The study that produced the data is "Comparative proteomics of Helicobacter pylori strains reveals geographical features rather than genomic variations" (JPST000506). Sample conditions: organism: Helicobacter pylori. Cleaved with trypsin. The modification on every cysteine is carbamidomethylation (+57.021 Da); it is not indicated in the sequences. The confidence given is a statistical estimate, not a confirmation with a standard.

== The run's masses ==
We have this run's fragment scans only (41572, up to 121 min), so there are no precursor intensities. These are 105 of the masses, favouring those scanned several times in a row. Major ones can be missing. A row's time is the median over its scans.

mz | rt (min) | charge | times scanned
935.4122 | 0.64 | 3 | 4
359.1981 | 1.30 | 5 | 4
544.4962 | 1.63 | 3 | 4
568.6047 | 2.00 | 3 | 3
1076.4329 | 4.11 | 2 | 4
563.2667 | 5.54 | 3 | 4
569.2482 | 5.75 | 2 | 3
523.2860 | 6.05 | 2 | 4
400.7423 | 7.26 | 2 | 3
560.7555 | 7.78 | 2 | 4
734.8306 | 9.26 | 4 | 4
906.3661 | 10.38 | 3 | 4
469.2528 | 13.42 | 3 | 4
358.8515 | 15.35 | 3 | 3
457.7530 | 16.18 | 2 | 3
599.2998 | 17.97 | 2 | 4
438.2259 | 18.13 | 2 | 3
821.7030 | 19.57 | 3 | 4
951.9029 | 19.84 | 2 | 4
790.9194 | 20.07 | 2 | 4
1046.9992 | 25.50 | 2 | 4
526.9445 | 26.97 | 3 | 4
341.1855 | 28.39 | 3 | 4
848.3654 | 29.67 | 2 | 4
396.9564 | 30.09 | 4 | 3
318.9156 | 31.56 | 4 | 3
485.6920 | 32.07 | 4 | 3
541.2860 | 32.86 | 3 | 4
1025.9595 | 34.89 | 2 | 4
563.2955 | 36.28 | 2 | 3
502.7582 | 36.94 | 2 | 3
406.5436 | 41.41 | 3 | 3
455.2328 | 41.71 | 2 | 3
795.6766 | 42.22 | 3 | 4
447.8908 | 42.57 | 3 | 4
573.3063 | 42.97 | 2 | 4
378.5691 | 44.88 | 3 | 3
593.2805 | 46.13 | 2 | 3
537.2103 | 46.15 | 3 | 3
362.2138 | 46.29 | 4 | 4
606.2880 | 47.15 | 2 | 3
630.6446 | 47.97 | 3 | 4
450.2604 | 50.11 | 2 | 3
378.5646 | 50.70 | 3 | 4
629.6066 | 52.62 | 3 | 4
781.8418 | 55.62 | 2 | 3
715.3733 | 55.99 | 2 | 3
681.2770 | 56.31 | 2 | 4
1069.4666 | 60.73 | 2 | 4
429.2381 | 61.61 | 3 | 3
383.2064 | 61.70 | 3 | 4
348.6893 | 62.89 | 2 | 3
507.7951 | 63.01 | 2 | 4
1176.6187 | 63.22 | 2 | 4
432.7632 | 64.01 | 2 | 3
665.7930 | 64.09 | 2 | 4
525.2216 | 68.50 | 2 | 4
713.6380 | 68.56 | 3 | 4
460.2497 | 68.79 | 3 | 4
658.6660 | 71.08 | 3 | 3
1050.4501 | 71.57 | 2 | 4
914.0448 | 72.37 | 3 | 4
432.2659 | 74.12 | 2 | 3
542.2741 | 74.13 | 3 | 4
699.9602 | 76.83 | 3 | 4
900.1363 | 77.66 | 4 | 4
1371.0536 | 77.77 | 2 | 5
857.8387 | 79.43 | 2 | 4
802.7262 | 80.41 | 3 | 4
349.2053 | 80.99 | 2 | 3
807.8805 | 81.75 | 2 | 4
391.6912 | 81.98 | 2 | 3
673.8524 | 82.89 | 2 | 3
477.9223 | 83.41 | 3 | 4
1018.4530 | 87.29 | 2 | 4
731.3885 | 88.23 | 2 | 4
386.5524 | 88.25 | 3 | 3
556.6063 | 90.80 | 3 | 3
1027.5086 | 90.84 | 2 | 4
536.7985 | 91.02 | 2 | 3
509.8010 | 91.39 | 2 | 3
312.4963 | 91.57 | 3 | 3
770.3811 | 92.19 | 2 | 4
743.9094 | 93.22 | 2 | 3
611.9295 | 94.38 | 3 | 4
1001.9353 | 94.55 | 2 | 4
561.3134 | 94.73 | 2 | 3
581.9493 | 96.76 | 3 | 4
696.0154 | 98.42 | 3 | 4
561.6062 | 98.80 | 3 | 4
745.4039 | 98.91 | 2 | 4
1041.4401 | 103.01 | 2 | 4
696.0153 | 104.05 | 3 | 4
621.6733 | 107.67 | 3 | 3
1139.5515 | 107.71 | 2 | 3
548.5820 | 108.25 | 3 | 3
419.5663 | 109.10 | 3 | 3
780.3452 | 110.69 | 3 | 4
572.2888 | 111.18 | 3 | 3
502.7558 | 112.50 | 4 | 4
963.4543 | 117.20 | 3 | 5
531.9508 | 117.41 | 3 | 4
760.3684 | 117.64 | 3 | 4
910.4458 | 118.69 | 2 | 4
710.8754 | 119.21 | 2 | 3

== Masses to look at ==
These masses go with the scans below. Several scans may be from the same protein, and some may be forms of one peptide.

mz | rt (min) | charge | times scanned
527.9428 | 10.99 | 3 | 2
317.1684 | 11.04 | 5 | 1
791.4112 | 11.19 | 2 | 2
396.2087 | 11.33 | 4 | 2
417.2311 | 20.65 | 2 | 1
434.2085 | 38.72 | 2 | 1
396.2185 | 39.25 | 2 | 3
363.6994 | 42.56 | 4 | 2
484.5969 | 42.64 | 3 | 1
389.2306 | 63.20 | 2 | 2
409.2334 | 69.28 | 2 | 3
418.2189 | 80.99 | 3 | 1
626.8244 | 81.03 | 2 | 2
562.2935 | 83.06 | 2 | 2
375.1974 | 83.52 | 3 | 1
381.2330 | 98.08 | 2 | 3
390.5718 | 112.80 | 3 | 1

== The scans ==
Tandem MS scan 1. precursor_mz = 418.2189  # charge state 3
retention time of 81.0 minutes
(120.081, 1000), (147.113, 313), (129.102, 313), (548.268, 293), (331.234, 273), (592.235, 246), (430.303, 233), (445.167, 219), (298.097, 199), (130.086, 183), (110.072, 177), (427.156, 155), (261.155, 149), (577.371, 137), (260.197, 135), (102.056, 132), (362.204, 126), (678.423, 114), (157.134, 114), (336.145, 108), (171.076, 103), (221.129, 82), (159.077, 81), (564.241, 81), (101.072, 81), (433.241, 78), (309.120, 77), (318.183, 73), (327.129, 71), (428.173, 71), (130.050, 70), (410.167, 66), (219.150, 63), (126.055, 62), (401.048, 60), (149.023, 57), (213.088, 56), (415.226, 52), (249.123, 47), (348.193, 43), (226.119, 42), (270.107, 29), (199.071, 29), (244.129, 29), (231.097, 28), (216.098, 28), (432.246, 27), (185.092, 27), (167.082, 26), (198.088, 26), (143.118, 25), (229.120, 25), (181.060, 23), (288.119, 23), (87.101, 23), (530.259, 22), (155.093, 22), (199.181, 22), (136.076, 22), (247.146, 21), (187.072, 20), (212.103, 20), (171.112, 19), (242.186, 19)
Assignments: y1 +K = 147.113, y2 +I = 260.197, y3 +A = 331.234, y4 +V = 430.303, y5 +F = 577.371, y6 +T = 678.423, y1-H2O = 129.102, y1-NH3 = 130.086, y2-H2O = 242.186, b2-H2O = 199.071, b3-H2O = 327.129, b4-H2O = 428.173, a1 = 102.056, internal VA-CO = 143.118, internal VA = 171.112, internal SQ-H2O = 198.088, internal TE-H2O = 213.088, internal SQ = 216.098, internal FV-CO = 219.150, internal TF-CO = 221.129, internal TE = 231.097, internal FV = 247.146, internal TF = 249.123, internal FVA = 318.183, internal TFV = 348.193, Q immonium = 101.072, F immonium = 120.081
Best hit: ESQTETFVAIK - almost certain
Likely co-fragmented peptide: HCFFIDATNK (3+), giving y2 = 261.155, b2 = 298.097, y3 = 362.204, y4 = 433.241, b3 = 445.167, y5 = 548.268, b4 = 592.235

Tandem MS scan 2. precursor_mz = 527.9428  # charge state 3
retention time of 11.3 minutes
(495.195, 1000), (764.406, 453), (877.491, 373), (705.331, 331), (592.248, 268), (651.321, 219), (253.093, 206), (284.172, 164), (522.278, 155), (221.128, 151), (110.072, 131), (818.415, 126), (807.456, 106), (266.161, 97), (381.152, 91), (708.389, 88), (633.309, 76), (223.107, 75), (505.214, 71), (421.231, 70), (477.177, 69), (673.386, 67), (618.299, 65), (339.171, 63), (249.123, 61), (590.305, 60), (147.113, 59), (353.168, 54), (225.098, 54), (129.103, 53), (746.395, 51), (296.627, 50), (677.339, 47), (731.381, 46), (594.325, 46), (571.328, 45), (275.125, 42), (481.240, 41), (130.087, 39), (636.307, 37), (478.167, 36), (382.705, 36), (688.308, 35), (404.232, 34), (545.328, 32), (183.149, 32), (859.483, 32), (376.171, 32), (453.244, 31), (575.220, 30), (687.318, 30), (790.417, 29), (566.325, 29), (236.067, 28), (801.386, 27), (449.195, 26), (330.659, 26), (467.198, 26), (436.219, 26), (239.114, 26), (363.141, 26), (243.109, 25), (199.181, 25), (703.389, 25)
Assignments: y1 +K = 147.113, y2 +H = 284.172, y3 +H = 421.231, y4 +T = 522.278, y5 +E = 651.321, y6 +L = 764.406, y6++ = 382.705, y7 +I = 877.491, b2 +DH = 253.093, b3 +Q = 381.152, b4 +N = 495.195, b5 +P = 592.248, b5++ = 296.627, b6 +L = 705.331, b6++ = 353.168, b7 +I = 818.415, y1-H2O = 129.103, y1-NH3 = 130.087, y2-H2O = 266.161, y5-H2O = 633.309, y6-H2O = 746.395, y7-H2O = 859.483, b3-H2O = 363.141, b4-NH3 = 478.167, b5-NH3 = 575.220, b6-H2O = 687.318, b6-NH3 = 688.308, b7-NH3 = 801.386, a2 = 225.098, a4 = 467.198, a6 = 677.339, a7 = 790.417, internal TH = 239.114, internal QN = 243.109, internal HH = 275.125, internal THH = 376.171, internal QNPL = 453.244, internal LETH = 481.240, internal ETHH = 505.214, H immonium = 110.072
Best hit: DHQNPLILETHHK - almost certain

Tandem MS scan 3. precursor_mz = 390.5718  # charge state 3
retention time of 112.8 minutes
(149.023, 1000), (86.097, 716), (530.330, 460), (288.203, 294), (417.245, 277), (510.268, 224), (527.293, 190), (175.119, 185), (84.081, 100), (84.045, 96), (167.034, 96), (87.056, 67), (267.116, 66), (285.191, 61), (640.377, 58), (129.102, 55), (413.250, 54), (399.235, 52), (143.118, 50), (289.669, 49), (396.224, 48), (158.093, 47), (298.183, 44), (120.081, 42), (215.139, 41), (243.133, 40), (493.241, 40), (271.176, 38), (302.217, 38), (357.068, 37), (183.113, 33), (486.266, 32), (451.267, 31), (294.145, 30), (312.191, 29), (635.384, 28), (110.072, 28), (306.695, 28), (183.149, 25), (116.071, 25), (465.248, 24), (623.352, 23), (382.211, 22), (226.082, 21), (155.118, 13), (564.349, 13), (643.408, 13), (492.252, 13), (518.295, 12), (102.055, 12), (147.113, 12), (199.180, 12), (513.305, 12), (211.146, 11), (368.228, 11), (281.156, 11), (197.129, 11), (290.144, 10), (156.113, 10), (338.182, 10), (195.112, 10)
Assignments: y1 +R = 175.119, y2 +L = 288.203, y3 +E = 417.245, y4 +L = 530.330, y5 +I = 643.408, b3 +KGV = 285.191, b4 +Q = 413.250, b5 +N = 527.293, b6 +I = 640.377, y1-NH3 = 158.093, y2-NH3 = 271.176, y3-H2O = 399.235, y4-NH3 = 513.305, b4-NH3 = 396.224, b5-NH3 = 510.268, b6-NH3 = 623.352, b7-H2O++ = 368.228, internal LE-CO = 215.139, internal LE = 243.133, E-H2O immonium = 84.045, K-NH3 immonium = 84.081, L/I immonium = 86.097, N immonium = 87.056, E immonium = 102.055
Best hit: KGVQNILELR - more likely than not; else KGVQNLLELR - less likely
I/L variants: identical fragment masses.

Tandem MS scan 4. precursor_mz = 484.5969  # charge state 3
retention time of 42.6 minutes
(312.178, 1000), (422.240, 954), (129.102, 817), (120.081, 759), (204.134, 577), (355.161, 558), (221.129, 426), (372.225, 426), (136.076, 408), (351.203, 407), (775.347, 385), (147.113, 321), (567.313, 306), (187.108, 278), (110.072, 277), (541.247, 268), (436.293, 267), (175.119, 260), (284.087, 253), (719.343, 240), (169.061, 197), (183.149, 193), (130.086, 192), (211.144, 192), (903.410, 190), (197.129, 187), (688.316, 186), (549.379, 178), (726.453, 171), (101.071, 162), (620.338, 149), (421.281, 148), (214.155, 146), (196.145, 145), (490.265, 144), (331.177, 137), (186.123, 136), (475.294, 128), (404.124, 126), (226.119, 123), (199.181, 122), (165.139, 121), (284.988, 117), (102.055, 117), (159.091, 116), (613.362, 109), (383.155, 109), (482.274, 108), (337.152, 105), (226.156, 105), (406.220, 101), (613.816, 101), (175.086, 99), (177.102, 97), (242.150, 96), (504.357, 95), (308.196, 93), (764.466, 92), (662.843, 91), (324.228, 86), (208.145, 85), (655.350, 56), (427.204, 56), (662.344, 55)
Assignments: y1 +R = 175.119, y2 +H = 312.178, y3 +D = 427.204, y4 +N = 541.247, y5 +F = 688.316, y6 +S = 775.347, y7 +Q = 903.410, y10++ +PLI = 613.816, y11++ +P = 662.344, b2 +KP = 226.156, b4 +PL = 436.293, b5 +I = 549.379, b7 +QS = 764.466, b2-H2O = 208.145, internal PPL = 308.196, internal PLI = 324.228, internal PPLI = 421.281, Q immonium = 101.071, H immonium = 110.072, F immonium = 120.081
Best hit: KPPLIQSFNDHR - almost certain

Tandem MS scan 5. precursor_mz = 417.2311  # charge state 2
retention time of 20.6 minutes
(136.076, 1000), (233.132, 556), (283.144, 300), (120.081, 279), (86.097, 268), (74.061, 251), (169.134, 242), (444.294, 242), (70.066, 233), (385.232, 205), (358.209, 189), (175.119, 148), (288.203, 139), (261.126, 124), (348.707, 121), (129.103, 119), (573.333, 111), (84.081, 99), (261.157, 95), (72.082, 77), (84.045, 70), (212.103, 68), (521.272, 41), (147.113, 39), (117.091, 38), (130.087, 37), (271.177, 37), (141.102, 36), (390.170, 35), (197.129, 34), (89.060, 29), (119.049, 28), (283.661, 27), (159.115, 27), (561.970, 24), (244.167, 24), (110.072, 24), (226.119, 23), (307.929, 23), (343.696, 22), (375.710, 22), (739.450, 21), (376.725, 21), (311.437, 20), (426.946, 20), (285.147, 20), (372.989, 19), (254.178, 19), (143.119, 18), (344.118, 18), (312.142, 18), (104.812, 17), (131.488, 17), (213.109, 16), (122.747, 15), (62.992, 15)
Assignments: y1 +R = 175.119, y2 +I = 288.203, y4 +GV = 444.294, y5 +E = 573.333, b2 +M(+15.99)L = 261.126, b3 +E = 390.170, y2-NH3 = 271.177, b2-CH4SO = 197.129, a2 = 233.132, parent-CH4SO++ = 385.232, V immonium = 72.082, E-H2O immonium = 84.045, L/I immonium = 86.097
Best hit: M(+15.99)LEGVIR - highly likely

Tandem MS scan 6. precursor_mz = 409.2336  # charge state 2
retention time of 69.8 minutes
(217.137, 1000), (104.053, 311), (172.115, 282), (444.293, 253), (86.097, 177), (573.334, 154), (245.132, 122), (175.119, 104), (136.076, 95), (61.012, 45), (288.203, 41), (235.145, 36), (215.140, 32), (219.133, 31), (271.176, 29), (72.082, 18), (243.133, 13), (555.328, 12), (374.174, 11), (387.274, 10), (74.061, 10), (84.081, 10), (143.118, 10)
Against scan 5, the neutral mass is about 16.00 Da lighter. Recurring here: scan 5's y1, y2, y4 and y5. Shifted by that mass: scan 5's b2 to 245.132, b3 to 374.174.
Assignments: y1 +R = 175.119, y2 +I = 288.203, y3 +V = 387.274, y4 +G = 444.293, y5 +E = 573.334, b2 +ML = 245.132, b3 +E = 374.174, y2-NH3 = 271.176, y5-H2O = 555.328, a2 = 217.137, internal LE-CO = 215.140, internal LE = 243.133, V immonium = 72.082, L/I immonium = 86.097, M immonium = 104.053
Best hit: MLEGVIR - almost certain

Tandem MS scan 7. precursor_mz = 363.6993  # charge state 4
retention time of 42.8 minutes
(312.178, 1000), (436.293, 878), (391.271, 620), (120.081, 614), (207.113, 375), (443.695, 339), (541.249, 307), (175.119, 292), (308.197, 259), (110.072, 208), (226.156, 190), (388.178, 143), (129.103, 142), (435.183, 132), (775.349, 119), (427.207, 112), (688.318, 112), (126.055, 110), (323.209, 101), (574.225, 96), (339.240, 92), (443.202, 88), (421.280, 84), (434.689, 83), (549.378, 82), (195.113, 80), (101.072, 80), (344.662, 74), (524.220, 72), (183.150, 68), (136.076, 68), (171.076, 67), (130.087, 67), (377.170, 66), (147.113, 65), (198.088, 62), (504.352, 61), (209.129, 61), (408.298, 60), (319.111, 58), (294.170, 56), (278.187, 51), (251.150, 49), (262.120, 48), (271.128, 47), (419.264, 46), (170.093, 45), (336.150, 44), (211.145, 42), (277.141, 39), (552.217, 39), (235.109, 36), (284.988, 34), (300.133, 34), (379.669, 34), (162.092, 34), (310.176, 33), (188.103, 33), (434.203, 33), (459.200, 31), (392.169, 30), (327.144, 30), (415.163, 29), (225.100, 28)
Same neutral mass as scan 4, in a different charge state and at about the same time. Recurring here: that scan's b4, b5, y1, y2, y3, y4, y5 and y6.
Assignments: y1 +R = 175.119, y2 +H = 312.178, y3 +D = 427.207, y4 +N = 541.249, y4++ = 271.128, y5 +F = 688.318, y5++ = 344.662, y6 +S = 775.349, y6++ = 388.178, b2 +KP = 226.156, b3 +P = 323.209, b4 +L = 436.293, b5 +I = 549.378, y2-H2O = 294.170, y4-NH3 = 524.220, y4-H2O++ = 262.120, y5-NH3++ = 336.150, y6-NH3++ = 379.669, y7-H2O++ = 443.202, y7-NH3++ = 443.695, b2-NH3 = 209.129, b4-NH3 = 419.264, a4 = 408.298, internal PL-CO = 183.150, internal PP = 195.113, internal SF-CO = 207.113, internal PL = 211.145, internal SF = 235.109, internal PPL = 308.197, internal PPLI = 421.280, Q immonium = 101.072, H immonium = 110.072, F immonium = 120.081
Best hit: KPPLIQSFNDHR - almost certain

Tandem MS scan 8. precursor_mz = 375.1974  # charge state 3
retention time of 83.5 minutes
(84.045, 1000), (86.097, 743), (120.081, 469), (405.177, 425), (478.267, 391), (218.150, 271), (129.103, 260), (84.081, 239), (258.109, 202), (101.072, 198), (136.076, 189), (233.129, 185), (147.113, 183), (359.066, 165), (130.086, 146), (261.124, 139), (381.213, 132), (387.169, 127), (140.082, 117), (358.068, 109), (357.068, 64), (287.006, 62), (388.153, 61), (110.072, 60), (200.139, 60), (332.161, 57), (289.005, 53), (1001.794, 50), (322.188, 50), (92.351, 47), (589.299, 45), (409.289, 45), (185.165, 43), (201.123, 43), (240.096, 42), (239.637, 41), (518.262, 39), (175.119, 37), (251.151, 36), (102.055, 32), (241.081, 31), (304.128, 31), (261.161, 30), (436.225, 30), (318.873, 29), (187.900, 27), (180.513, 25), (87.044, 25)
Assignments: y1 +K = 147.113, y2 +A = 218.150, y3 +Y = 381.213, y4 +P = 478.267, y4++ = 239.637, b2 +QE = 258.109, b3 +F = 405.177, b4 +L = 518.262, y1-H2O = 129.103, y1-NH3 = 130.086, y2-H2O = 200.139, y2-NH3 = 201.123, y5-NH3 = 589.299, b2-H2O = 240.096, b2-NH3 = 241.081, b3-H2O = 387.169, b3-NH3 = 388.153, a1 = 101.072, internal PY-CO = 233.129, internal PY = 261.124, internal FL = 261.161, internal PYA = 332.161, E-H2O immonium = 84.045, K-NH3 immonium = 84.081, L/I immonium = 86.097, E immonium = 102.055, F immonium = 120.081, Y immonium = 136.076
Best hit: QEFLQPYAK - almost certain

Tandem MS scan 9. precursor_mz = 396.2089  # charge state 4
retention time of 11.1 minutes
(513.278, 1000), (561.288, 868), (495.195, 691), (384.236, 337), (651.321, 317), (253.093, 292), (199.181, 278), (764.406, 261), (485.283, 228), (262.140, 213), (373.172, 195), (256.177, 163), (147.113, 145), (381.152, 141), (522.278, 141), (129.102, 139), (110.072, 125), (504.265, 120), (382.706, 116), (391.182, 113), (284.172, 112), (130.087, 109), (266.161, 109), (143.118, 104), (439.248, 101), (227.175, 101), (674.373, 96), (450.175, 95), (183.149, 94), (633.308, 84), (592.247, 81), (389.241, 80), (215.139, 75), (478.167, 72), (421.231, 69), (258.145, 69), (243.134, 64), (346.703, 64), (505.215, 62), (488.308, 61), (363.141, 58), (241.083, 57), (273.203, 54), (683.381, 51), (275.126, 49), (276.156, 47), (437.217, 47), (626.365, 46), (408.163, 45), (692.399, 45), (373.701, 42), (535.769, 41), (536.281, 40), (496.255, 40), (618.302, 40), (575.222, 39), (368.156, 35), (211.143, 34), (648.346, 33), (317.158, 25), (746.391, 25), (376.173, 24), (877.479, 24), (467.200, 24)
The same neutral mass as scan 2, at another charge and at about the same time. The peaks in common include that scan's b5, y1, y2, y3, y4, y5, y6 and y6++.
Assignments: y1 +K = 147.113, y2 +H = 284.172, y3 +H = 421.231, y4 +T = 522.278, y5 +E = 651.321, y6 +L = 764.406, y6++ = 382.706, y7++ +I = 439.248, b2 +DH = 253.093, b3 +Q = 381.152, b4 +N = 495.195, b5 +P = 592.247, y1-H2O = 129.102, y1-NH3 = 130.087, y2-H2O = 266.161, y4-H2O = 504.265, y5-H2O = 633.308, y5-H2O++ = 317.158, y6-H2O = 746.391, y6-H2O++ = 373.701, b3-H2O = 363.141, b4-NH3 = 478.167, b5-NH3 = 575.222, a4 = 467.200, internal ETH = 368.156, internal THH = 376.173, internal ETHH = 505.215, H immonium = 110.072
Best hit: DHQNPLILETHHK - almost certain

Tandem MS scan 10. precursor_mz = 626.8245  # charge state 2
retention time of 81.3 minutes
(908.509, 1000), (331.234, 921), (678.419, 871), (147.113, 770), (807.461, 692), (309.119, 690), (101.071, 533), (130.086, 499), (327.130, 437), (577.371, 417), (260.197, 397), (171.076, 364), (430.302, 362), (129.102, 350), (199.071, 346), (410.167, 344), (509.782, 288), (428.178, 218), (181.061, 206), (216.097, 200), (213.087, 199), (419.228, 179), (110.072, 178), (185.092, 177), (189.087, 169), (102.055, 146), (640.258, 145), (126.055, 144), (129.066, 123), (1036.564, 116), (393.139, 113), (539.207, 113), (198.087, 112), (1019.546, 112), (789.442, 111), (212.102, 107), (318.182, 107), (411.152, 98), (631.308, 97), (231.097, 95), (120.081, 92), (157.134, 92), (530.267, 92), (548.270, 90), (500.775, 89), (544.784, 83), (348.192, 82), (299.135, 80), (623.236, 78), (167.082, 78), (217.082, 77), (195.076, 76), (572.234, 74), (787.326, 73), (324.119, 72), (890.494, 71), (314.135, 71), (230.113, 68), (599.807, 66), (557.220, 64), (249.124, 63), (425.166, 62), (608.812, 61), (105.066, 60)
Same neutral mass as scan 1, in a different charge state and at about the same time. The peaks in common include that scan's y1, y2, y3, y4, y5 and y6.
Assignments: y1 +K = 147.113, y2 +I = 260.197, y3 +A = 331.234, y4 +V = 430.302, y5 +F = 577.371, y6 +T = 678.419, y7 +E = 807.461, y8 +T = 908.509, y9 +Q = 1036.564, b2 +ES = 217.082, y1-H2O = 129.102, y1-NH3 = 130.086, y8-H2O = 890.494, y9-NH3 = 1019.546, y9-H2O++ = 509.782, b2-H2O = 199.071, b3-H2O = 327.130, b4-H2O = 428.178, b5-H2O = 557.220, a1 = 102.055, a2 = 189.087, internal SQ-H2O = 198.087, internal QT-H2O = 212.102, internal TE-H2O = 213.087, internal SQ = 216.097, internal QT = 230.113, internal TE = 231.097, internal TF = 249.124, internal FVA = 318.182, internal TFV = 348.192, internal TFVA = 419.228, Q immonium = 101.071, F immonium = 120.081
Best hit: ESQTETFVAIK - almost certain

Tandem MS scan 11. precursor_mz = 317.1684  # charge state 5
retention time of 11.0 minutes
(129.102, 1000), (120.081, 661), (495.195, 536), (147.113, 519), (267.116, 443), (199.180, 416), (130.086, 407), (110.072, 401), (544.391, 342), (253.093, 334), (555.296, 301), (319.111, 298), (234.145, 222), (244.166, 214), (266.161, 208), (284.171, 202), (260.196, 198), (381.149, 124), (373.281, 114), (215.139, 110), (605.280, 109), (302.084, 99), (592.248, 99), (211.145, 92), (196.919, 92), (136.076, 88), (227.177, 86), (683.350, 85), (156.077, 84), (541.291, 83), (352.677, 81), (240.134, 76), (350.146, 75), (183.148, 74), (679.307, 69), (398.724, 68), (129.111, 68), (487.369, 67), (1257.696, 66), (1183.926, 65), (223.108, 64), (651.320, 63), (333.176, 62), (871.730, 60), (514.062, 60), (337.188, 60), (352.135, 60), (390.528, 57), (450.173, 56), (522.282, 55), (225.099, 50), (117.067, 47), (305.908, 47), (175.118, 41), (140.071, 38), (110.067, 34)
The same neutral mass as scan 9, in a different charge state and at about the same time. Recurring here: that scan's b2, b3, b4, b5, y1, y2, y4 and y5.
Assignments: y1 +K = 147.113, y2 +H = 284.171, y4 +TH = 522.282, y5 +E = 651.320, b2 +DH = 253.093, b3 +Q = 381.149, b4 +N = 495.195, b5 +P = 592.248, y1-H2O = 129.102, y1-NH3 = 130.086, y2-H2O = 266.161, a2 = 225.099, H immonium = 110.072
Best hit: DHQNPLILETHHK - almost certain

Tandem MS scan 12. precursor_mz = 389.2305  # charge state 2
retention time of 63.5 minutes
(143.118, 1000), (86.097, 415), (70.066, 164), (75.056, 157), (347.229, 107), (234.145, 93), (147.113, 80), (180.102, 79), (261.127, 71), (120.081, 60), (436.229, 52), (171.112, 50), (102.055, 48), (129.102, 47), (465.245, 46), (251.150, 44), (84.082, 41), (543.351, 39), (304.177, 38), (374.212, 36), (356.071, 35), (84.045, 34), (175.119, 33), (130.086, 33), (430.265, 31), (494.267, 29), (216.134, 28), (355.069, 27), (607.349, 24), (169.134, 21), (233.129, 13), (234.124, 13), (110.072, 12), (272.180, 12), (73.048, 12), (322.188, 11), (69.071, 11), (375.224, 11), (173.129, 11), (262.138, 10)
Assignments: y1 +K = 147.113, y2 +S = 234.145, y3 +L = 347.229, y4 +M(+15.99) = 494.267, y5 +L = 607.349, y5++ = 304.177, b2 +GI = 171.112, y1-H2O = 129.102, y1-NH3 = 130.086, y2-H2O = 216.134, y4-CH4SO = 430.265, y5-CH4SO = 543.351, y5-CH4SO++ = 272.180, a2 = 143.118, internal LM(+15.99) = 261.127, internal ILM(+15.99) = 374.212, K-NH3 immonium = 84.082, L/I immonium = 86.097
Best hit: GILM(+15.99)LSK - almost certain

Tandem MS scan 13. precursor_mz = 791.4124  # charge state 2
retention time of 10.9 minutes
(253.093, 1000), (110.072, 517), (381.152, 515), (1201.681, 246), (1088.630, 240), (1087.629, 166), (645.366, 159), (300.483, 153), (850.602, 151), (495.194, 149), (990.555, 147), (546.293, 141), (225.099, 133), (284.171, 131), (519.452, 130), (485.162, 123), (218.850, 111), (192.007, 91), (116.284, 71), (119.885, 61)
Same neutral mass as scan 2, at another charge and at about the same time. The peaks in common include scan 2's b2, b3, b4 and y2.
Assignments: y2 +HK = 284.171, y9 = 1087.629, y10 +N = 1201.681, b2 +DH = 253.093, b3 +Q = 381.152, b4 +N = 495.194, a2 = 225.099, H immonium = 110.072
Best hit: DHQNPLILETHHK - highly likely

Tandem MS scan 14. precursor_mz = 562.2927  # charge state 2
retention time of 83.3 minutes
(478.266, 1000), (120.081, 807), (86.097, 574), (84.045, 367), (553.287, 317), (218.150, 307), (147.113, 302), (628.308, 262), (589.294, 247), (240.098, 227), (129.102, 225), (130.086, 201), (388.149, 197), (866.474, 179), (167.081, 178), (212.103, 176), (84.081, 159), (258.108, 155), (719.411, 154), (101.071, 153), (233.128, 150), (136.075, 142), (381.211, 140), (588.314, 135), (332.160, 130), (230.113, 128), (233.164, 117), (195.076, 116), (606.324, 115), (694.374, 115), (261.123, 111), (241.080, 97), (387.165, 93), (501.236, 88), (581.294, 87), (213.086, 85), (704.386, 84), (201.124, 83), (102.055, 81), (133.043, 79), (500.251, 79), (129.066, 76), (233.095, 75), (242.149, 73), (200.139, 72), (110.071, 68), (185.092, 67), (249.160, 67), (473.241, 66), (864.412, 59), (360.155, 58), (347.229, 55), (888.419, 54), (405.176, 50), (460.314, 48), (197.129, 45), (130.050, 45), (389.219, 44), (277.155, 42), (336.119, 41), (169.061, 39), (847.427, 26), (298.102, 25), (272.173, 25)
The same neutral mass as scan 8, in a different charge state and at about the same time. The peaks in common include that scan's b2, b3, y1, y2, y3 and y4.
Assignments: y1 +K = 147.113, y2 +A = 218.150, y3 +Y = 381.211, y4 +P = 478.266, y5 +Q = 606.324, y6 +L = 719.411, y7 +F = 866.474, b2 +QE = 258.108, b3 +F = 405.176, y1-H2O = 129.102, y1-NH3 = 130.086, y2-H2O = 200.139, y2-NH3 = 201.124, y5-NH3 = 589.294, b2-H2O = 240.098, b2-NH3 = 241.080, b3-H2O = 387.165, b3-NH3 = 388.149, b4-H2O = 500.251, b4-NH3 = 501.236, b5-H2O = 628.308, b7-H2O = 888.419, a1 = 101.071, a2 = 230.113, parent-H2O++ = 553.287, internal PY-CO = 233.128, internal LQ = 242.149, internal PY = 261.123, internal PYA = 332.160, internal FLQ = 389.219, E-H2O immonium = 84.045, K-NH3 immonium = 84.081, L/I immonium = 86.097, E immonium = 102.055, F immonium = 120.081, Y immonium = 136.075
Best hit: QEFLQPYAK - almost certain
Likely co-fragmented peptide: EMCDELSIK (2+), giving y3 = 347.229, y4 = 460.314, y6 = 704.386, y7 = 864.412

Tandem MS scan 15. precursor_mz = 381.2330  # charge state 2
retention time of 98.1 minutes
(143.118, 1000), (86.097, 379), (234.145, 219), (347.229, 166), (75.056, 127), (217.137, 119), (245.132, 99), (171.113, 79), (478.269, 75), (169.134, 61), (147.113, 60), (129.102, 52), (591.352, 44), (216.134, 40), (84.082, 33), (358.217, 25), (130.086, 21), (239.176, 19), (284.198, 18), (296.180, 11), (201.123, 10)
Against scan 12, the neutral mass is about 16.00 Da lighter. The peaks in common include scan 12's b2, y1, y2 and y3. Moved by the same mass, divided by the ion's charge: that scan's y4 to 478.269, y5 to 591.352, y5++ to 296.180.
Assignments: y1 +K = 147.113, y2 +S = 234.145, y3 +L = 347.229, y4 +M = 478.269, y5 +L = 591.352, y5++ = 296.180, b2 +GI = 171.113, b3 +L = 284.198, y1-H2O = 129.102, y1-NH3 = 130.086, y2-H2O = 216.134, a2 = 143.118, internal LS = 201.123, internal LM-CO = 217.137, internal LM = 245.132, internal ILM = 358.217, K-NH3 immonium = 84.082, L/I immonium = 86.097
Best hit: GILMLSK - almost certain

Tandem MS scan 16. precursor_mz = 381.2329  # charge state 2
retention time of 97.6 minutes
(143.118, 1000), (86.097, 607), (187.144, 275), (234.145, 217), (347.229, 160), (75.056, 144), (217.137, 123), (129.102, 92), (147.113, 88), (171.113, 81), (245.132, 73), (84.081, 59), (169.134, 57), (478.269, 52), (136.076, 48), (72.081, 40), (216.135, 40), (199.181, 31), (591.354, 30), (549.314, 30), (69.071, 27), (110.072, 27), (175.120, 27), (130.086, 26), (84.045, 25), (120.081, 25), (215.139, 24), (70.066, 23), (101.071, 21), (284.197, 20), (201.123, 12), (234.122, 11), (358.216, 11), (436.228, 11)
Same precursor as scan 15. Recurring here: scan 15's b2, b3, y1, y2, y3, y4 and y5.
Assignments: y1 +K = 147.113, y2 +S = 234.145, y3 +L = 347.229, y4 +M = 478.269, y5 +L = 591.354, b2 +GI = 171.113, b3 +L = 284.197, y1-H2O = 129.102, y1-NH3 = 130.086, y2-H2O = 216.135, a2 = 143.118, internal LS = 201.123, internal LM-CO = 217.137, internal LM = 245.132, internal ILM = 358.216, K-NH3 immonium = 84.081, L/I immonium = 86.097
Best hit: GILMLSK - almost certain

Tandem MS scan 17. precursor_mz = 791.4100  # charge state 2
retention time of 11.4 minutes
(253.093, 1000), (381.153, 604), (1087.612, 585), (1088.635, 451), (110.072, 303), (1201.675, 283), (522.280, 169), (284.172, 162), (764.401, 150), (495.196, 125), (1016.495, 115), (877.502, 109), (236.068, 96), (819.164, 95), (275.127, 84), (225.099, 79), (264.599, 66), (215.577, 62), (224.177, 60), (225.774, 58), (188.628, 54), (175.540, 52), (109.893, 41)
The same neutral mass as scan 11, at another charge and at about the same time. Recurring here: scan 11's b2, b3, b4, y2 and y4.
Assignments: y2 +HK = 284.172, y4 +TH = 522.280, y6 +LE = 764.401, y7 +I = 877.502, y10 +NPL = 1201.675, b2 +DH = 253.093, b3 +Q = 381.153, b4 +N = 495.196, a2 = 225.099, internal HH = 275.127, H immonium = 110.072
Best hit: DHQNPLILETHHK - almost certain

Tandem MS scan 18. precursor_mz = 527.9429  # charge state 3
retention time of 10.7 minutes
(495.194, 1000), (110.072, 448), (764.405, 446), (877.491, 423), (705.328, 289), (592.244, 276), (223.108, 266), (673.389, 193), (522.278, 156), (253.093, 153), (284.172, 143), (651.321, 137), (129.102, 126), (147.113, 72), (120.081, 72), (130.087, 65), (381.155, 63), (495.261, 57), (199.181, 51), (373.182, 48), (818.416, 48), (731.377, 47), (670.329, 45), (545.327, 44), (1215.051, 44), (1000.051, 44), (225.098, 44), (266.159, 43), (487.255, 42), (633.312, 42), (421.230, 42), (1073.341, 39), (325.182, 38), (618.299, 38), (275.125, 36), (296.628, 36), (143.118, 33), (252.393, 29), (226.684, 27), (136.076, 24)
Same precursor as scan 2. The peaks in common include that scan's b7, y1, y2, y3, y4, y5, y6 and y7.
Assignments: y1 +K = 147.113, y2 +H = 284.172, y3 +H = 421.230, y4 +T = 522.278, y5 +E = 651.321, y6 +L = 764.405, y7 +I = 877.491, b2 +DH = 253.093, b3 +Q = 381.155, b4 +N = 495.194, b5 +P = 592.244, b5++ = 296.628, b6 +L = 705.328, b7 +I = 818.416, y1-H2O = 129.102, y1-NH3 = 130.087, y2-H2O = 266.159, y5-H2O = 633.312, a2 = 225.098, internal HH = 275.125, H immonium = 110.072
Best hit: DHQNPLILETHHK - almost certain

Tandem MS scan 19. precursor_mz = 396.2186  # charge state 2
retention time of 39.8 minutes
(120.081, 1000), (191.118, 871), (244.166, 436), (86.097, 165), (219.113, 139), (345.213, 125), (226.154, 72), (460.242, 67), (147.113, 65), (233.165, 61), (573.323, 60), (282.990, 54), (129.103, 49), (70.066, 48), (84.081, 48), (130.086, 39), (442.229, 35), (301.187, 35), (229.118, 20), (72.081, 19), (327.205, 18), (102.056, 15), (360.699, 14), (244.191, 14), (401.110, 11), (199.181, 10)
Assignments: y1 +K = 147.113, y2 +P = 244.166, y3 +T = 345.213, y4 +D = 460.242, y5 +L = 573.323, y6++ +F = 360.699, b2 +AF = 219.113, y1-H2O = 129.103, y1-NH3 = 130.086, y2-H2O = 226.154, y3-H2O = 327.205, y4-H2O = 442.229, a2 = 191.118, internal LD = 229.118, P immonium = 70.066, K-NH3 immonium = 84.081, L/I immonium = 86.097, F immonium = 120.081
Best hit: AFLDTPK - almost certain

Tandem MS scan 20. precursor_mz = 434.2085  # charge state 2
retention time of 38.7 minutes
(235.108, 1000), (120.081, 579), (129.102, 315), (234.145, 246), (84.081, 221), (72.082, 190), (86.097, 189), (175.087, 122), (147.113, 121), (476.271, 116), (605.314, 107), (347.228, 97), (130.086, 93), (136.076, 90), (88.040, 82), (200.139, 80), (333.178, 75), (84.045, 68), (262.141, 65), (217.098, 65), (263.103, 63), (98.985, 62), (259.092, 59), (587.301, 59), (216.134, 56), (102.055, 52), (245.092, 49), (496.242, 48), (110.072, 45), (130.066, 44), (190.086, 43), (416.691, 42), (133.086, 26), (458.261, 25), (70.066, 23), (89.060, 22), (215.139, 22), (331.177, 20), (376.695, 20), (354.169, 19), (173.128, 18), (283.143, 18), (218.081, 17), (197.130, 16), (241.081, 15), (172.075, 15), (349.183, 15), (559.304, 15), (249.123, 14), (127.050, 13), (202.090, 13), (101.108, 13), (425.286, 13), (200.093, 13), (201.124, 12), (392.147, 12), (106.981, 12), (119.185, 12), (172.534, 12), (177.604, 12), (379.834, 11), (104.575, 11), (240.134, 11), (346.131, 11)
Assignments: y1 +K = 147.113, y2 +S = 234.145, y3 +L = 347.228, y4 +E = 476.271, y5 +E = 605.314, y6++ +F = 376.695, b2 +DF = 263.103, b3 +E = 392.147, y1-H2O = 129.102, y1-NH3 = 130.086, y2-H2O = 216.134, y4-H2O = 458.261, y5-H2O = 587.301, b2-H2O = 245.092, a1 = 88.040, a2 = 235.108, internal LS-CO = 173.128, internal LS = 201.124, internal EE-H2O = 241.081, internal EE = 259.092, E-H2O immonium = 84.045, K-NH3 immonium = 84.081, L/I immonium = 86.097, K immonium = 101.108, E immonium = 102.055, F immonium = 120.081
Best hit: DFEELSK - more likely than not; else DFEEISK - less likely
I/L variants: identical fragment masses.

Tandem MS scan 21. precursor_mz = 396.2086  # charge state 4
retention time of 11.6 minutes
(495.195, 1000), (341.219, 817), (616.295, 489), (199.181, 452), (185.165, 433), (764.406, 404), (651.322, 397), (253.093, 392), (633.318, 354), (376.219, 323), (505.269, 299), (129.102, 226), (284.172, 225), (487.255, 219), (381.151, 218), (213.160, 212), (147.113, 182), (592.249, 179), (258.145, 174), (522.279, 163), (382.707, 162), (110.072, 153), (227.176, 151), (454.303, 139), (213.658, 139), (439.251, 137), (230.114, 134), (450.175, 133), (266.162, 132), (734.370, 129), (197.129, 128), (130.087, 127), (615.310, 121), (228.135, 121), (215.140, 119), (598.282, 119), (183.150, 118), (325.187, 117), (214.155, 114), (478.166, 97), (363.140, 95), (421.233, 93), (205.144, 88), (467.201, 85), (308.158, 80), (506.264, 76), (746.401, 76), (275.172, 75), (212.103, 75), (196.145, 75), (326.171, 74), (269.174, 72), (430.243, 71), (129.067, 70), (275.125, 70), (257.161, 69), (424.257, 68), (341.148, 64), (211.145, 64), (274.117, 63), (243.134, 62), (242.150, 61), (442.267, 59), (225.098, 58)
Same neutral mass as scan 17, in a different charge state and at about the same time. Recurring here: that scan's b2, b3, b4, y2, y4 and y6.
Assignments: y1 +K = 147.113, y2 +H = 284.172, y3 +H = 421.233, y4 +T = 522.279, y5 +E = 651.322, y6 +L = 764.406, y6++ = 382.707, y7++ +I = 439.251, b2 +DH = 253.093, b3 +Q = 381.151, b4 +N = 495.195, b5 +P = 592.249, y1-H2O = 129.102, y1-NH3 = 130.087, y2-H2O = 266.162, y6-H2O = 746.401, y7-H2O++ = 430.243, b3-H2O = 363.140, b4-NH3 = 478.166, a2 = 225.098, a4 = 467.201, internal NPL = 325.187, H immonium = 110.072
Best hit: DHQNPLILETHHK - almost certain
Likely co-fragmented peptide: LVQITQETQK (3+), giving b2 = 213.160, y2 = 275.172, b3 = 341.219, y3 = 376.219, b4 = 454.303, y5 = 633.318, y6 = 734.370

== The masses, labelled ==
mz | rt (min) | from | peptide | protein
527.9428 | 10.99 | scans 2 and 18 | DHQNPLILETHHK | a variant or close relative of zwf
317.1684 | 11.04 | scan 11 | DHQNPLILETHHK | a variant or close relative of zwf
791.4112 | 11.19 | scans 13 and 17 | DHQNPLILETHHK | a variant or close relative of zwf
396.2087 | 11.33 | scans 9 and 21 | DHQNPLILETHHK | a variant or close relative of zwf
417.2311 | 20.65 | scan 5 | M(+15.99)LEGVIR | rplY
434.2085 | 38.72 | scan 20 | DFEELSK (I or L uncertain) | zwf
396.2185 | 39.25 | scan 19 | AFLDTPK | zwf
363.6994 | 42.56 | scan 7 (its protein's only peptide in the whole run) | KPPLIQSFNDHR | S1 RNA-binding domain-containing protein (A0AAE7P4V0) (rests on one peptide)
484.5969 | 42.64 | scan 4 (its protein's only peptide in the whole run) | KPPLIQSFNDHR | S1 RNA-binding domain-containing protein (A0AAE7P4V0) (rests on one peptide)
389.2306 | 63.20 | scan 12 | GILM(+15.99)LSK | rplY
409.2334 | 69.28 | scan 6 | MLEGVIR | rplY
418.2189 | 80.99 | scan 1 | ESQTETFVAIK | zwf
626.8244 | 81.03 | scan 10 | ESQTETFVAIK | zwf
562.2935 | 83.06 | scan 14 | QEFLQPYAK | zwf
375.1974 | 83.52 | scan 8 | QEFLQPYAK | zwf
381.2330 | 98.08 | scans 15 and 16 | GILMLSK | rplY
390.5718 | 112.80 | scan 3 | KGVQNILELR (I or L uncertain) | zwf

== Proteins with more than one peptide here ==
- Scans 1, 2, 3, 8, 9, 10, 11, 13, 14, 17, 18, 19, 20 and 21: 6 peptides of Glucose-6-phosphate 1-dehydrogenase (zwf, Q9ZKB2) or of its close relatives.
- Scans 5, 6, 12, 15 and 16: 2 peptides of Large ribosomal subunit protein bL25 (rplY, P56078). These scans cover residues 1-7 and 115-121 of its 178 residues.